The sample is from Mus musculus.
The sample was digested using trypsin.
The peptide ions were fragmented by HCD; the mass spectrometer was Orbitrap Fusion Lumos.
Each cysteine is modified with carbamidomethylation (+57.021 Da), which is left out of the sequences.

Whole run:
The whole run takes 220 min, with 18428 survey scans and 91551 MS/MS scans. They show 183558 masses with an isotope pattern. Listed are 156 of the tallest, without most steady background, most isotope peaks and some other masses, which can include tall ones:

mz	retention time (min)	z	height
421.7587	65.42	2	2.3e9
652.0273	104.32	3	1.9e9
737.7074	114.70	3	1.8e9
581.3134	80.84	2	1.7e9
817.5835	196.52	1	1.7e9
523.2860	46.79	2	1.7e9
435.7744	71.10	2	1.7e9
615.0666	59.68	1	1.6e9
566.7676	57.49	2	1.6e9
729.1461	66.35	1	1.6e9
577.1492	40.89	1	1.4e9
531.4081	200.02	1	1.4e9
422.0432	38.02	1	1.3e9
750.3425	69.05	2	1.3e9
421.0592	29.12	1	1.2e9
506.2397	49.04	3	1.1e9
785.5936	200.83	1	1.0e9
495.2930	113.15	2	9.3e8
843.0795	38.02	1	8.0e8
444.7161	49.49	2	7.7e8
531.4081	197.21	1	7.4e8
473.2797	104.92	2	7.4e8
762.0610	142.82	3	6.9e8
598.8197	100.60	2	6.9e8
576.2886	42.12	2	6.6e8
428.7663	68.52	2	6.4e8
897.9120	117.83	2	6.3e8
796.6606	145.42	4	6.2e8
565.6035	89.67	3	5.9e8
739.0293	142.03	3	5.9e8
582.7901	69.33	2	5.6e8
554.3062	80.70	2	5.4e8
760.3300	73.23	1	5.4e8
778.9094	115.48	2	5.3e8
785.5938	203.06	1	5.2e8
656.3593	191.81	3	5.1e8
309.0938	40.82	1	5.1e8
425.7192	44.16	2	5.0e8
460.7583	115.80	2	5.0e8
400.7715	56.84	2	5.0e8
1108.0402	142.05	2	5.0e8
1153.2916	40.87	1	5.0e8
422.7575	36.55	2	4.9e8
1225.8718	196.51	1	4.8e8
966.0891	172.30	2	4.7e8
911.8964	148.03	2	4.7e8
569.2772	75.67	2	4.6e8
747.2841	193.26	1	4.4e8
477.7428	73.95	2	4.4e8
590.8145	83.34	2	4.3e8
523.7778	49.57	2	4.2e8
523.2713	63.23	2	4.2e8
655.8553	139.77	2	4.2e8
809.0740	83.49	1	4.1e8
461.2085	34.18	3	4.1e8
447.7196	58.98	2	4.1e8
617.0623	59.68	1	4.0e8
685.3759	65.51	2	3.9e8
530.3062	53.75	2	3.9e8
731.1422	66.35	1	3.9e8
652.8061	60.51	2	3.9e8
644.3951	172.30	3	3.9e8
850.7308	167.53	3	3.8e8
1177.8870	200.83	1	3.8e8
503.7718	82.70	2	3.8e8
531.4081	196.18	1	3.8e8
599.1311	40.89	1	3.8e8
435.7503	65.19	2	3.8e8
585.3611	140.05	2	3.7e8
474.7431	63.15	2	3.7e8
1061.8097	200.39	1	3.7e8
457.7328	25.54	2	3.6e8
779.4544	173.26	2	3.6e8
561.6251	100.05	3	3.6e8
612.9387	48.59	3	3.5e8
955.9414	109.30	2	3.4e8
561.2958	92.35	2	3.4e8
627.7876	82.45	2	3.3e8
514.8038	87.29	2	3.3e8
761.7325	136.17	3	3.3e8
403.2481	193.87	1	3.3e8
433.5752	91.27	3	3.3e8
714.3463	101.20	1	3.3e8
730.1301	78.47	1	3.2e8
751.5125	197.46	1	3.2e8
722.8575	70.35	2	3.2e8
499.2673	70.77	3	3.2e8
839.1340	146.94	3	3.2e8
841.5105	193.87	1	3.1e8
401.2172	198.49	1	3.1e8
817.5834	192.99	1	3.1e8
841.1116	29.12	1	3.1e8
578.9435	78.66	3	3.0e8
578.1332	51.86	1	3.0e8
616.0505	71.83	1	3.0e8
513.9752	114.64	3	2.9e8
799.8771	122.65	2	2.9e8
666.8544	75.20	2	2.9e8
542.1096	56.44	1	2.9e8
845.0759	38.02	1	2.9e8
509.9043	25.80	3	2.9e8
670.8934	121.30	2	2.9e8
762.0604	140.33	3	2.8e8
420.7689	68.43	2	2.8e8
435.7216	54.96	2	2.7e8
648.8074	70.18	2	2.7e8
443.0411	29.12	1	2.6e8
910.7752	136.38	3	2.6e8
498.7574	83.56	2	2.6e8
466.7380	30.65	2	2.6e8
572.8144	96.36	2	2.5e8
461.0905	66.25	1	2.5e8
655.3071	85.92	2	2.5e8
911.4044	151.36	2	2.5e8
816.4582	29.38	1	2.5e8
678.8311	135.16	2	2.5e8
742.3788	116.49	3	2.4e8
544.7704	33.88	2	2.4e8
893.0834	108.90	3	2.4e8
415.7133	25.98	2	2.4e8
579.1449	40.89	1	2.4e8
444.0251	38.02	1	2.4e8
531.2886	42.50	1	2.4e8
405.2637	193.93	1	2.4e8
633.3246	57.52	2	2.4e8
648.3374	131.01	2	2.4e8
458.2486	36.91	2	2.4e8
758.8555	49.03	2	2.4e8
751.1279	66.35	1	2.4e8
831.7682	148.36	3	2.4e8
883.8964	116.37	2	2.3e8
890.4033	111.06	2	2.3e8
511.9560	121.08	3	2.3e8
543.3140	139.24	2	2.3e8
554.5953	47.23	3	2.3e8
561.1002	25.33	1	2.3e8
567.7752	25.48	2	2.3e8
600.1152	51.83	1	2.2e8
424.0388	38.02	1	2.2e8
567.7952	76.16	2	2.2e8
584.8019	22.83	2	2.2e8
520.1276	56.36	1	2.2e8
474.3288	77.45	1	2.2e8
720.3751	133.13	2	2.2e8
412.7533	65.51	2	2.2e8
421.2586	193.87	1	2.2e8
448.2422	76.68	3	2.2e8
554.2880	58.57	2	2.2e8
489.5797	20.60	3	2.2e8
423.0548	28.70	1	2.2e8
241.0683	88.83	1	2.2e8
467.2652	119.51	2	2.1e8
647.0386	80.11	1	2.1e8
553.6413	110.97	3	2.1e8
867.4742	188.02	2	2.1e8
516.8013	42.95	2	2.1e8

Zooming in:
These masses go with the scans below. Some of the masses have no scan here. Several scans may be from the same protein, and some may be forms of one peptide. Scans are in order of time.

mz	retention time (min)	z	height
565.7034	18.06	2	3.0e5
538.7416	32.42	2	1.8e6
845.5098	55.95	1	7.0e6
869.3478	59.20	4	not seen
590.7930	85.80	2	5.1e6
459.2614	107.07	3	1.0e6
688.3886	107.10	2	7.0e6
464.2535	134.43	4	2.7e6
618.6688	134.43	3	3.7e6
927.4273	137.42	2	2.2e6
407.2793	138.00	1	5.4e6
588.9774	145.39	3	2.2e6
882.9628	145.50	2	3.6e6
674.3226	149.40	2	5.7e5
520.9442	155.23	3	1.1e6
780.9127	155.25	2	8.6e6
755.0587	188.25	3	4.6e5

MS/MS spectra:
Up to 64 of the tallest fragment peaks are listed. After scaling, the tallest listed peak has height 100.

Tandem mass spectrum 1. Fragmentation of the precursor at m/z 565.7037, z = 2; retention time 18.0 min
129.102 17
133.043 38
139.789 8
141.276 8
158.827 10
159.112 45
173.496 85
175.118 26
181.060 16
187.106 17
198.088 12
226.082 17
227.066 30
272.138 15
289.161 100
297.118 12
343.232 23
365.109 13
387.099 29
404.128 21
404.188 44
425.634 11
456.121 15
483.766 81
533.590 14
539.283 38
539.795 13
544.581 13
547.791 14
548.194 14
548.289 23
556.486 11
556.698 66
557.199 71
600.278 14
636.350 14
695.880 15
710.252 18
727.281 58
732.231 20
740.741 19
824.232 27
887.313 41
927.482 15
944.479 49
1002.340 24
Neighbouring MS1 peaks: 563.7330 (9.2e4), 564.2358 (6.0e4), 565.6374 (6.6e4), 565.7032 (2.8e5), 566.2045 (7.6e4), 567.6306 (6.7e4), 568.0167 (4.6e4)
Best match: QDCCYDNR (confidence 99%)
Source protein: 2'-5'-oligoadenylate synthase-like protein 1 (Oasl1, Q8VI94)
Matched peaks: y2 289.161, precursor-H2O^2 iso1 557.199, precursor-H2O^2 556.698, y5 727.281, y3 404.188, y6 887.313, imm C(cam) 133.043, b2-NH3 227.066, b3-NH3 387.099, b6-H2O 824.232, y1 175.118, y7 1002.340, y5-NH3 710.252, b2-H2O 226.082, y2-NH3 272.138

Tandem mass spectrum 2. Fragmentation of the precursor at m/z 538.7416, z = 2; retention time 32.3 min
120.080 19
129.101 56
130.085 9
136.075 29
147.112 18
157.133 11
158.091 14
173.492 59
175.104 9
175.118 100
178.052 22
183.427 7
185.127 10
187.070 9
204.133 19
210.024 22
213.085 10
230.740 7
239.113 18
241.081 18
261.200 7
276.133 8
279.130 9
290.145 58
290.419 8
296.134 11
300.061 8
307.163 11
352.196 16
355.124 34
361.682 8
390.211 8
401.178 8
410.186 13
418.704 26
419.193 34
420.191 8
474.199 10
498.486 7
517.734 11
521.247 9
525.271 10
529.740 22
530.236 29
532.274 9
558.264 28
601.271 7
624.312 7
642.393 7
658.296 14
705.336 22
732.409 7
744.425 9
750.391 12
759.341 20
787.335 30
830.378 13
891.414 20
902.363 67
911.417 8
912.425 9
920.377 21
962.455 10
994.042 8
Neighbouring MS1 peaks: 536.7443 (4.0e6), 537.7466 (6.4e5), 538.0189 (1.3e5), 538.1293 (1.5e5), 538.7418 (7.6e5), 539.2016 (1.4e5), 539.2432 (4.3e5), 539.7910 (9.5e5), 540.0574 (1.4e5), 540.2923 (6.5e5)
Best match: [Gln->pyro-Glu]-QENFREDR (confidence 98%)
Source protein: 2'-5'-oligoadenylate synthase-like protein 1 (Oasl1, Q8VI94)
Matched peaks: y1 175.118, b7 902.363, y2 290.145, b3 355.124, b6 787.335, precursor-H2O^2 iso1 530.236, y4-NH3 558.264, y6^2 418.704, precursor-H2O^2 529.740, y5-NH3 705.336, a6 759.341, imm F 120.080, b2 241.081, b5 658.296, y1-NH3 158.091, y6-NH3^2 410.186, a2 213.085, y5^2 361.682, y3-H2O 401.178

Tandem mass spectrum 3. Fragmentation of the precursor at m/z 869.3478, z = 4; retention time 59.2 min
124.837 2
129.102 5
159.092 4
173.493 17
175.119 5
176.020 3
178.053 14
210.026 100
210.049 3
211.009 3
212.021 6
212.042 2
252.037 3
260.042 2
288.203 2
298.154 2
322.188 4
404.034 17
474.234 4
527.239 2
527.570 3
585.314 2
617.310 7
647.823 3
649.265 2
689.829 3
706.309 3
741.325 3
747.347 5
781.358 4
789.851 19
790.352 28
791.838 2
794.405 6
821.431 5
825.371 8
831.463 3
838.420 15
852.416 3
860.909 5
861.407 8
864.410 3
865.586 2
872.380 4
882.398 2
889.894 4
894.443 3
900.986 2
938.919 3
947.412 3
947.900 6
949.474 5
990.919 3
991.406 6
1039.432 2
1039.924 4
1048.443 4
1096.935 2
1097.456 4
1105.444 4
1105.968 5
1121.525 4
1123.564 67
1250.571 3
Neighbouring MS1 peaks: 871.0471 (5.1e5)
Best match: WKCDGDNDCLDNSDEAPALCHQHTCPSDR with an M+1 precursor (confidence 85%)
Source protein: Prolow-density lipoprotein receptor-related protein 1 (Lrp1, Q91ZX7)
Matched peaks: y13^2 iso1 790.352, y13^2 789.851, y14^2 825.371, y1 175.119, y15^2 889.894, y4 474.234, imm W 159.092, y7 872.380, y19^2 1105.444, y16^2 947.412, y17^2 990.919, y12^2 741.325, y18-NH3^2 1039.432, b2-NH3 298.154, y10^2 649.265, y19-NH3^2 1096.935

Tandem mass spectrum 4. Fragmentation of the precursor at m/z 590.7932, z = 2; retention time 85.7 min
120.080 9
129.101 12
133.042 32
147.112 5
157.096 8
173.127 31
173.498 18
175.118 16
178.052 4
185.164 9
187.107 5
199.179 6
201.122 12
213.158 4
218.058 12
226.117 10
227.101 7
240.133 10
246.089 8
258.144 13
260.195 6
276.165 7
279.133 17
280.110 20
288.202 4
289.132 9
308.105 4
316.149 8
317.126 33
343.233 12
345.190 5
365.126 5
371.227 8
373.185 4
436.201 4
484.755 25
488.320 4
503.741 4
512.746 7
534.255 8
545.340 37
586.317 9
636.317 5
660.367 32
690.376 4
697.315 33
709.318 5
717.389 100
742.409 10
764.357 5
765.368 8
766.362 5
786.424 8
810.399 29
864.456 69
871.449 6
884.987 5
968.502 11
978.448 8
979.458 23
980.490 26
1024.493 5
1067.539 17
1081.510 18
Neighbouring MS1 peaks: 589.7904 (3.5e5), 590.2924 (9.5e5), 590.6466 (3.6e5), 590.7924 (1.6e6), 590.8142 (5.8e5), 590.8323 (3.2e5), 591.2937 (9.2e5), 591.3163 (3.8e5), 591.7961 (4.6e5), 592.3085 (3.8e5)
Best match: VGCFGN[Deamidated]GTVLR (confidence 99%)
Source protein: 2'-5'-oligoadenylate synthase-like protein 1 (Oasl1, Q8VI94)
Matched peaks: y7 717.389, y8 864.456, y5 545.340, b3 317.126, y6 660.367, imm C(cam) 133.042, int TV-CO 173.127, int CF-CO 280.110, y10 1081.510, y1 175.118, int GTV 258.144, int GC 218.058, int TV 201.122, a2 129.101, int GTV-H2O 240.133, int VL-CO 185.164, a3 289.132, imm F 120.080, int GTVL 371.227, b2 157.096, y9^2 512.746, y9 1024.493, int GCF 365.126, int VL 213.158, y9-H2O^2 503.741, y2 288.202, y4 488.320, int CF 308.105

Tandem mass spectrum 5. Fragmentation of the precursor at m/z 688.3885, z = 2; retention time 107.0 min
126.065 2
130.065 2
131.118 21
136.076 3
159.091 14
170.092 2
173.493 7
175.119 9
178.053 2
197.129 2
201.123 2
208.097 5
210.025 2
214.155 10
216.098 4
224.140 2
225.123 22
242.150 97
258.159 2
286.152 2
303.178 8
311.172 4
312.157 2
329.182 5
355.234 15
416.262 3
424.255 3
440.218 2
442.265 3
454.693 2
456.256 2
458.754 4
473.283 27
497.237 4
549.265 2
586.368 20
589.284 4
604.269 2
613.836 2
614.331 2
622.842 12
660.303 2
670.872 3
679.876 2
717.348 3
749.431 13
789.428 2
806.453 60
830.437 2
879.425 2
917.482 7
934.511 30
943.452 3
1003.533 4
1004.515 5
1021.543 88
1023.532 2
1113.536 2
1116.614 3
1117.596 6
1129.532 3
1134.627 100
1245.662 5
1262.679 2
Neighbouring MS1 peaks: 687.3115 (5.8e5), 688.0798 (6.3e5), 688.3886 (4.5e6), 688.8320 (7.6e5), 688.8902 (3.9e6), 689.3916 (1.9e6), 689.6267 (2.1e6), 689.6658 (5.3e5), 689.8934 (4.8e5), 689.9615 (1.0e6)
Best match: IQLSQGYLGLQR (confidence 99%)
Source protein: 2'-5'-oligoadenylate synthase-like protein 1 (Oasl1, Q8VI94)
Matched peaks: y10 1134.627, b2 242.150, y9 1021.543, y7 806.453, y8 934.511, y4 473.283, b2-NH3 225.123, y5 586.368, b3 355.234, y6 749.431, y11-H2O^2 622.842, a2 214.155, y1 175.119, y2 303.178, y8-NH3 917.482, y10-NH3 1117.596, y11-NH3 1245.662, y9-NH3 1004.515, int QLS 329.182, int QLS-H2O 311.172, int SQ 216.098, y9-H2O 1003.533, y10-H2O 1116.614, y3 416.262, b4-H2O 424.255, imm Y 136.076, b4 442.265, y2-NH3 286.152, y11 1262.679, int LS 201.123, y7-NH3 789.428, y4-NH3 456.256, b2-H2O 224.140, precursor-NH3^2 679.876
Probably mixed in: RAEDGSVIDYELIDQDAR, 3+, precursor 689.00. Ions: y5 604.269, y6 717.348, y7 830.437, b9 943.452

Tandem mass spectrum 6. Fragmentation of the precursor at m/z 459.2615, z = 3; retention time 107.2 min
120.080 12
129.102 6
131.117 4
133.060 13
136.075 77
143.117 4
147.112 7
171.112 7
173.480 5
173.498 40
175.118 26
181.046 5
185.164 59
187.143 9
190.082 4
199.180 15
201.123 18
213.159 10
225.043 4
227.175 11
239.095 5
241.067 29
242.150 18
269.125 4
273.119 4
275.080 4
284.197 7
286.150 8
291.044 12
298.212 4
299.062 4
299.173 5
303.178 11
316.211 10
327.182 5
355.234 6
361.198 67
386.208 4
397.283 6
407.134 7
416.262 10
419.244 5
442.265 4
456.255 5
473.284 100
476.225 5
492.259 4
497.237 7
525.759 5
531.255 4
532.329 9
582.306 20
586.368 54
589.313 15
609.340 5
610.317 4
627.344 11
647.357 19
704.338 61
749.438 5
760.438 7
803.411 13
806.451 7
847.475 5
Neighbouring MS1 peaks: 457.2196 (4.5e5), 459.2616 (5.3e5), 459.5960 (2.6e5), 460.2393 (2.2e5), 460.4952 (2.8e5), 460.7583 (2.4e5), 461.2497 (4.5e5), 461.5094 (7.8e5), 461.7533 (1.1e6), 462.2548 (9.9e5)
Same neutral mass as scan 5, at another charge and at about the same time. Shared peaks include that scan's b4, y1, y2, y3, y4, y5, y6 and y7.
Best match: IQLSQGYLGLQR (confidence 99%)
Source protein: 2'-5'-oligoadenylate synthase-like protein 1 (Oasl1, Q8VI94)
Matched peaks: y4 473.284, imm Y 136.075, y5 586.368, y1 175.118, b2 242.150, b6 627.344, y2 303.178, y3 416.262, y2-NH3 286.150, y7 806.451, int LGL 284.197, b3 355.234, y6 749.438, y4-NH3 456.255, b6-H2O 609.340, int GLQ 299.173, int SQG 273.119, b6-NH3 610.317, b4 442.265

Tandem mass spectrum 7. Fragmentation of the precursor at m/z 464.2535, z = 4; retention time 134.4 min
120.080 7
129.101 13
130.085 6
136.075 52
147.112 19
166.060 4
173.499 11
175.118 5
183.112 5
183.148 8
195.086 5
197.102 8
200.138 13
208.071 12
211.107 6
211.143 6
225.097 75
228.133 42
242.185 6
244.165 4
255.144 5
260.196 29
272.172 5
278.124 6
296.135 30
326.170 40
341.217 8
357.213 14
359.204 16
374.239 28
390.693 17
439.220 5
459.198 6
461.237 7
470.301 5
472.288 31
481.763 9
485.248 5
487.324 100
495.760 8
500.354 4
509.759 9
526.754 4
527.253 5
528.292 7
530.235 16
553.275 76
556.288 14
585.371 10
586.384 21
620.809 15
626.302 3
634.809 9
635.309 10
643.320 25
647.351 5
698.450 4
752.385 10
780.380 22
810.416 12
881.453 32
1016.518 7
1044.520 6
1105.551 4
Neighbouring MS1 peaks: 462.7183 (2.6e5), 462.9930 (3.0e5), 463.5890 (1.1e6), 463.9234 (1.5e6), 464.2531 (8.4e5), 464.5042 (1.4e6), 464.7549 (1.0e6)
Best match: SHAYAIHPLDYVLNLK (confidence 99%)
Source protein: 2'-5'-oligoadenylate synthase-like protein 1 (Oasl1, Q8VI94)
Matched peaks: y4 487.324, b10^2 553.275, b2 225.097, imm Y 136.075, int LN 228.133, int PLD 326.170, b3 296.135, y2 260.196, y3 374.239, b6 643.320, b7 780.380, y5 586.384, y1 147.112, b7^2 390.693, b5 530.235, y3-NH3 357.213, y1-H2O 129.101, int LN-CO 200.138, b11^2 iso1 635.309, a7 752.385, b11^2 634.809, a2 197.102, int LNL 341.217, b9^2 495.760, int PL-CO 183.148, y2-H2O 242.185, b3-H2O 278.124, b4 459.198, y1-NH3 130.085, int PL 211.143, b8^2 439.220, y4-NH3 470.301, int YAIH 485.248, b10 1105.551, y4^2 244.165

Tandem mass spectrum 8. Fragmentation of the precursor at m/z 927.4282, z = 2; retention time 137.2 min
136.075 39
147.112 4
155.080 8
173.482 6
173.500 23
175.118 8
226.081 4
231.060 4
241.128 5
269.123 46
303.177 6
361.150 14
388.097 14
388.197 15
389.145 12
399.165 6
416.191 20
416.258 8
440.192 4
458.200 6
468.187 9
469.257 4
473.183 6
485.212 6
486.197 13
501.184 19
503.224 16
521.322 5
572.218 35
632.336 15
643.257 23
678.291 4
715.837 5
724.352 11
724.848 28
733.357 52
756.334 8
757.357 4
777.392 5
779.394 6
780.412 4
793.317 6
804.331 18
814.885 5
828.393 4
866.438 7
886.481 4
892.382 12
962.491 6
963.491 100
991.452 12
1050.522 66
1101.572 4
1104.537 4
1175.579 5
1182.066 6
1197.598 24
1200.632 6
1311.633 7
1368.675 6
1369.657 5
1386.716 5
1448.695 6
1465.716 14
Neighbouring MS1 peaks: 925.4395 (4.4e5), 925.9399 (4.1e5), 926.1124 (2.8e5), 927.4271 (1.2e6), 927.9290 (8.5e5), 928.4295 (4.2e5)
Best match: AN[Ammonia-loss]GYPGNFSPSFSELQR (confidence 70%)
Source protein: 2'-5'-oligoadenylate synthase-like protein 1 (Oasl1, Q8VI94), if the peptide is right
Matched peaks: y8 963.491, y9 1050.522, y13^2 733.357, int PGN 269.123, imm Y 136.075, y13-NH3^2 724.848, y10 1197.598, int PGNF 416.191, b8 804.331, int PGNFS 503.224, y5 632.336, y13 1465.716, a4 361.150, b5 486.197, b4 389.145, y13-H2O^2 724.352, b5-H2O 468.187, int PG 155.080, y3 416.258, y1 175.118, y7 866.438, y11 1311.633, y6 779.394, y2 303.177, y13-NH3 1448.695, a5 458.200, y14^2 814.885, b3 226.081

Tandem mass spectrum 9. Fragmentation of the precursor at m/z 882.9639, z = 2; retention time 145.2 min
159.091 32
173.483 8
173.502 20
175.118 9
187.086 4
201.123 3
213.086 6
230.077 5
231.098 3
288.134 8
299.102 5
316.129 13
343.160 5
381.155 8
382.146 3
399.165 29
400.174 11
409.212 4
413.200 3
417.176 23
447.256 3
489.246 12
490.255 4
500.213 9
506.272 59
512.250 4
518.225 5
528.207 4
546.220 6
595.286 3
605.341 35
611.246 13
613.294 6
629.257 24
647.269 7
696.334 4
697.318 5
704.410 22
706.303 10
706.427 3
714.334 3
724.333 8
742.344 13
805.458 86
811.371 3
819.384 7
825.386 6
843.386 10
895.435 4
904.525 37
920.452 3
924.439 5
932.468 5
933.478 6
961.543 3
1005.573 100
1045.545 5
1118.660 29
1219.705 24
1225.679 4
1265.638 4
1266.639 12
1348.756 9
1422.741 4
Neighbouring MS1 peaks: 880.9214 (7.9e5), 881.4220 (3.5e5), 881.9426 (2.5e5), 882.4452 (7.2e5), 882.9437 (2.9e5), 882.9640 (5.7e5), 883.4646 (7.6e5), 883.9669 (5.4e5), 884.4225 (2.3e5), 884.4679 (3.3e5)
Best match: ETWETITVTVVPAYR (confidence 99%)
Source protein: 2'-5'-oligoadenylate synthase-like protein 1 (Oasl1, Q8VI94)
Matched peaks: y9 1005.573, y7 805.458, y4 506.272, y8 904.525, y5 605.341, imm W 159.091, y10 1118.660, b3-H2O 399.165, y11 1219.705, b5-H2O 629.257, b3 417.176, y6 704.410, int WE 316.129, b6-H2O 742.344, y4-NH3 489.246, b7-H2O 843.386, y12 1348.756, y1 175.118, int TW 288.134, b5 647.269, b2-H2O 213.086, b4 546.220, a4 518.225, b4-H2O 528.207, int TV 201.123, b2 231.098
Probably mixed in: NDLGVGYLLLGDNDSAK, 2+, precursor 882.44. Ions: b2 230.077, b3 343.160, y7 706.303, y8 819.384, y9 932.468, y12 1265.638

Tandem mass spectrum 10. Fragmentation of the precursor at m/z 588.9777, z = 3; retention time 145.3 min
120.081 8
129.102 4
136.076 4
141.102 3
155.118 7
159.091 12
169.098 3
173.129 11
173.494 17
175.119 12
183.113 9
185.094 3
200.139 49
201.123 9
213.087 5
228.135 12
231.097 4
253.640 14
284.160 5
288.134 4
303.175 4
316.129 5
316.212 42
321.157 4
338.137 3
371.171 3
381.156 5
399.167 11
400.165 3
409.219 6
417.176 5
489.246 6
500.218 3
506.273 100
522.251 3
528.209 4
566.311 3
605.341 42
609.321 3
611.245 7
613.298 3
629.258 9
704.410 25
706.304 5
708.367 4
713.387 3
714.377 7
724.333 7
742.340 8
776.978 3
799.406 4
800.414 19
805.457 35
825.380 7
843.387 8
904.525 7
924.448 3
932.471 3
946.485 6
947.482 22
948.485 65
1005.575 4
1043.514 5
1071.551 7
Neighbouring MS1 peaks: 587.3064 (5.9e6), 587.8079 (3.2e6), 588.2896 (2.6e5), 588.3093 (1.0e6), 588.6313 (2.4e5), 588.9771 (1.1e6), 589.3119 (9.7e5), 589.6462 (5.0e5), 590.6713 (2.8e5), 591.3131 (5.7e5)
Same neutral mass as scan 9, at another charge and at about the same time. The peaks in common include scan 9's b3, y1, y4, y5, y6, y7, y8 and y9.
Best match: ETWETITVTVVPAYR (confidence 99%)
Source protein: 2'-5'-oligoadenylate synthase-like protein 1 (Oasl1, Q8VI94)
Matched peaks: y4 506.273, y5 605.341, y7 805.457, y6 704.410, y4^2 253.640, imm W 159.091, y1 175.119, b3-H2O 399.167, int TV-CO 173.129, int TV 201.123, b5-H2O 629.258, int TV-H2O 183.113, b7-H2O 843.387, b6-H2O 742.340, y8 904.525, y3 409.219, y4-NH3 489.246, int WE 316.129, b9-H2O 1043.514, b3 417.176, b2-H2O 213.087, y9 1005.575, imm Y 136.076, y5^2 303.175, b4-H2O 528.209, int TW 288.134, b2 231.097, y2-NH3 321.157, int PA-CO 141.102, int PA 169.098

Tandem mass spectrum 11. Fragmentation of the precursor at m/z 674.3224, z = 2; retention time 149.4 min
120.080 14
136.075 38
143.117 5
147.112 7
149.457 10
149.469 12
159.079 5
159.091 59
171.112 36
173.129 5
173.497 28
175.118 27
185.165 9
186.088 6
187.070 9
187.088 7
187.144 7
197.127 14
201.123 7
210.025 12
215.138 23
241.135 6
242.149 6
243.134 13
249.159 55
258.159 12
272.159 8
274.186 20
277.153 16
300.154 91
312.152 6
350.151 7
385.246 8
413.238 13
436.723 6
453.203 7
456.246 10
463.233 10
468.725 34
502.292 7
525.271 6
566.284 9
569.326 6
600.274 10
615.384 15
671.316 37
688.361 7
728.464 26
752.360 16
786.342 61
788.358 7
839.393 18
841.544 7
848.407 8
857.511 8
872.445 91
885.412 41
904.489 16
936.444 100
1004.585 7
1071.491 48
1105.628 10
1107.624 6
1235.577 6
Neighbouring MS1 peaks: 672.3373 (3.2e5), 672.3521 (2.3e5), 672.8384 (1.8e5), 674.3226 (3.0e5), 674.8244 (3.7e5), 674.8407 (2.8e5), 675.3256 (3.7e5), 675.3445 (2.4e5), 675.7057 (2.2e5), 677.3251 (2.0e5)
Best match: LYWVDAFYDR (confidence 99%)
Source protein: Prolow-density lipoprotein receptor-related protein 1 (Lrp1, Q91ZX7)
Matched peaks: y6 786.342, imm W 159.091, a2 249.159, y8 1071.491, y7 885.412, imm Y 136.075, y5 671.316, y1 175.118, b2 277.153, imm F 120.080, b3 463.233, y4 600.274, y3 453.203
Probably mixed in: LGELPSWIMM[Oxidation]R, 2+, precursor 674.84. Ions: b2 171.112, b3 300.154, b4 413.238, y5 752.360, y6 839.393, y7 936.444

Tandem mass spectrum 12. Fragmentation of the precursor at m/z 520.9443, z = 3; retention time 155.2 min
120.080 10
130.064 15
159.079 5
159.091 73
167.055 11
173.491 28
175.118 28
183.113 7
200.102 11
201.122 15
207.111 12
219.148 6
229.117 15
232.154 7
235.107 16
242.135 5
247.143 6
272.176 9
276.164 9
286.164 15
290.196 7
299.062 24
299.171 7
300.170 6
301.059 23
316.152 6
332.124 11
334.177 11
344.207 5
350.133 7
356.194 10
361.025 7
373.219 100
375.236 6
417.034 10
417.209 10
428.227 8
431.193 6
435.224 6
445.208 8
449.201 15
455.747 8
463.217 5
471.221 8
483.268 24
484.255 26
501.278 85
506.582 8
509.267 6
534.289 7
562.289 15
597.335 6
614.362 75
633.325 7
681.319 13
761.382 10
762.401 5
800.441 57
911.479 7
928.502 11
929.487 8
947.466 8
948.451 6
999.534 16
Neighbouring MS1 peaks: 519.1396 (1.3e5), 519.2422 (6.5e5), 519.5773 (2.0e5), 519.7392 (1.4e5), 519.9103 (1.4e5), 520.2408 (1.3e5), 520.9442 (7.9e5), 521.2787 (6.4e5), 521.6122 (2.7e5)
Best match: LDSFVAQWLQPTR (confidence 99%)
Source protein: 2'-5'-oligoadenylate synthase-like protein 1 (Oasl1, Q8VI94)
Matched peaks: y3 373.219, y4 501.278, y5 614.362, imm W 159.091, y6 800.441, y1 175.118, y4-NH3 484.255, y4-H2O 483.268, int SF 235.107, y8 999.534, a2 201.122, int DSFV 449.201, b5 562.289, b2 229.117, int SF-CO 207.111, int AQ 200.102, int DSF-H2O 332.124, y7 928.502, int SFV 334.177, y3-NH3 356.194, imm F 120.080, b7 761.382, int WL-CO 272.176, y2 276.164, b8 947.466, b4-H2O 445.208, y7-H2O^2 455.747, int QWL 428.227, y5-NH3^2 299.171, y7-NH3 911.479, b6 633.325, a5 534.289, int DSF 350.133, y5-NH3 597.335, b3 316.152, int WL 300.170, int FV 247.143, a4 435.224, int FV-CO 219.148, y4-H2O^2 242.135, b4 463.217

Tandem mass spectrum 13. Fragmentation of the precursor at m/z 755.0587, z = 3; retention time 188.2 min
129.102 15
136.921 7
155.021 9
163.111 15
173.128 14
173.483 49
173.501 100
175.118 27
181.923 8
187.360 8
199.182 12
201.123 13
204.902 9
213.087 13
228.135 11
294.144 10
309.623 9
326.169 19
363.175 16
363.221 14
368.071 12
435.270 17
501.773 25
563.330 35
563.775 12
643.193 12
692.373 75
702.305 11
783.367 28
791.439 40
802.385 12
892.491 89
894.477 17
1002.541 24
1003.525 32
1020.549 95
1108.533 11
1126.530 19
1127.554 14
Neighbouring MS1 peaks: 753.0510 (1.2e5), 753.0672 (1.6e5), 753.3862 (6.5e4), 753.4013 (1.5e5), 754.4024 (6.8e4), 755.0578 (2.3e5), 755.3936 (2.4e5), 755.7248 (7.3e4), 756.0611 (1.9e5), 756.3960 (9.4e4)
Best match: EWKEEVLETVQTVEQFLR (confidence 90%)
Source protein: 2'-5'-oligoadenylate synthase-like protein 1 (Oasl1, Q8VI94)
Matched peaks: y8 1020.549, y7 892.491, y5 692.373, y6 791.439, y4 563.330, y8-NH3 1003.525, b6-H2O 783.367, y1 175.118, y8-H2O^2 501.773, y8-H2O 1002.541, b9-H2O 1126.530, y3 435.270, int TV-CO 173.128, int TV 201.123, b9-H2O^2 563.775, int VQ 228.135, b5 702.305

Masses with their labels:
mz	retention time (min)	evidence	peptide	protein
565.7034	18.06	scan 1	QDCCYDNR	Oasl1
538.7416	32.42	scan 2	[Gln->pyro-Glu]-QENFREDR	Oasl1
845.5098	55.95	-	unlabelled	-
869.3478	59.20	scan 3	WKCDGDNDCLDNSDEAPALCHQHTCPSDR with an M+1 precursor	Lrp1
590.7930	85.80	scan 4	VGCFGN[Deamidated]GTVLR	Oasl1
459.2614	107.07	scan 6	IQLSQGYLGLQR	Oasl1
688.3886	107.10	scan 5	IQLSQGYLGLQR	Oasl1
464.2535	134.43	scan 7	SHAYAIHPLDYVLNLK	Oasl1
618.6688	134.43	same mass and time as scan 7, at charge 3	SHAYAIHPLDYVLNLK	Oasl1
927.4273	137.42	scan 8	AN[Ammonia-loss]GYPGNFSPSFSELQR (uncertain)	Oasl1, if the peptide is right
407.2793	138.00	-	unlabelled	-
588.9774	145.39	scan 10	ETWETITVTVVPAYR	Oasl1
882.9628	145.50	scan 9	ETWETITVTVVPAYR	Oasl1
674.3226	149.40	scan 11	LYWVDAFYDR	Lrp1
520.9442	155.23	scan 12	LDSFVAQWLQPTR	Oasl1
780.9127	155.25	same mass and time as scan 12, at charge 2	LDSFVAQWLQPTR	Oasl1
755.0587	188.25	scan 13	EWKEEVLETVQTVEQFLR	Oasl1

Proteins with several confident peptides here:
- Scans 1, 2, 4, 5, 6, 7, 9, 10, 12 and 13: 8 peptides of 2'-5'-oligoadenylate synthase-like protein 1 (Oasl1, Q8VI94). These scans cover residues 15-53, 67-77, 144-158, 328-335, 379-390 and 441-456 of its 511 residues. Scan 8 may belong here too.
- Scans 3 and 11: 2 peptides of Prolow-density lipoprotein receptor-related protein 1 (Lrp1, Q91ZX7). These scans cover residues 714-723 and 872-900 of its 4545 residues.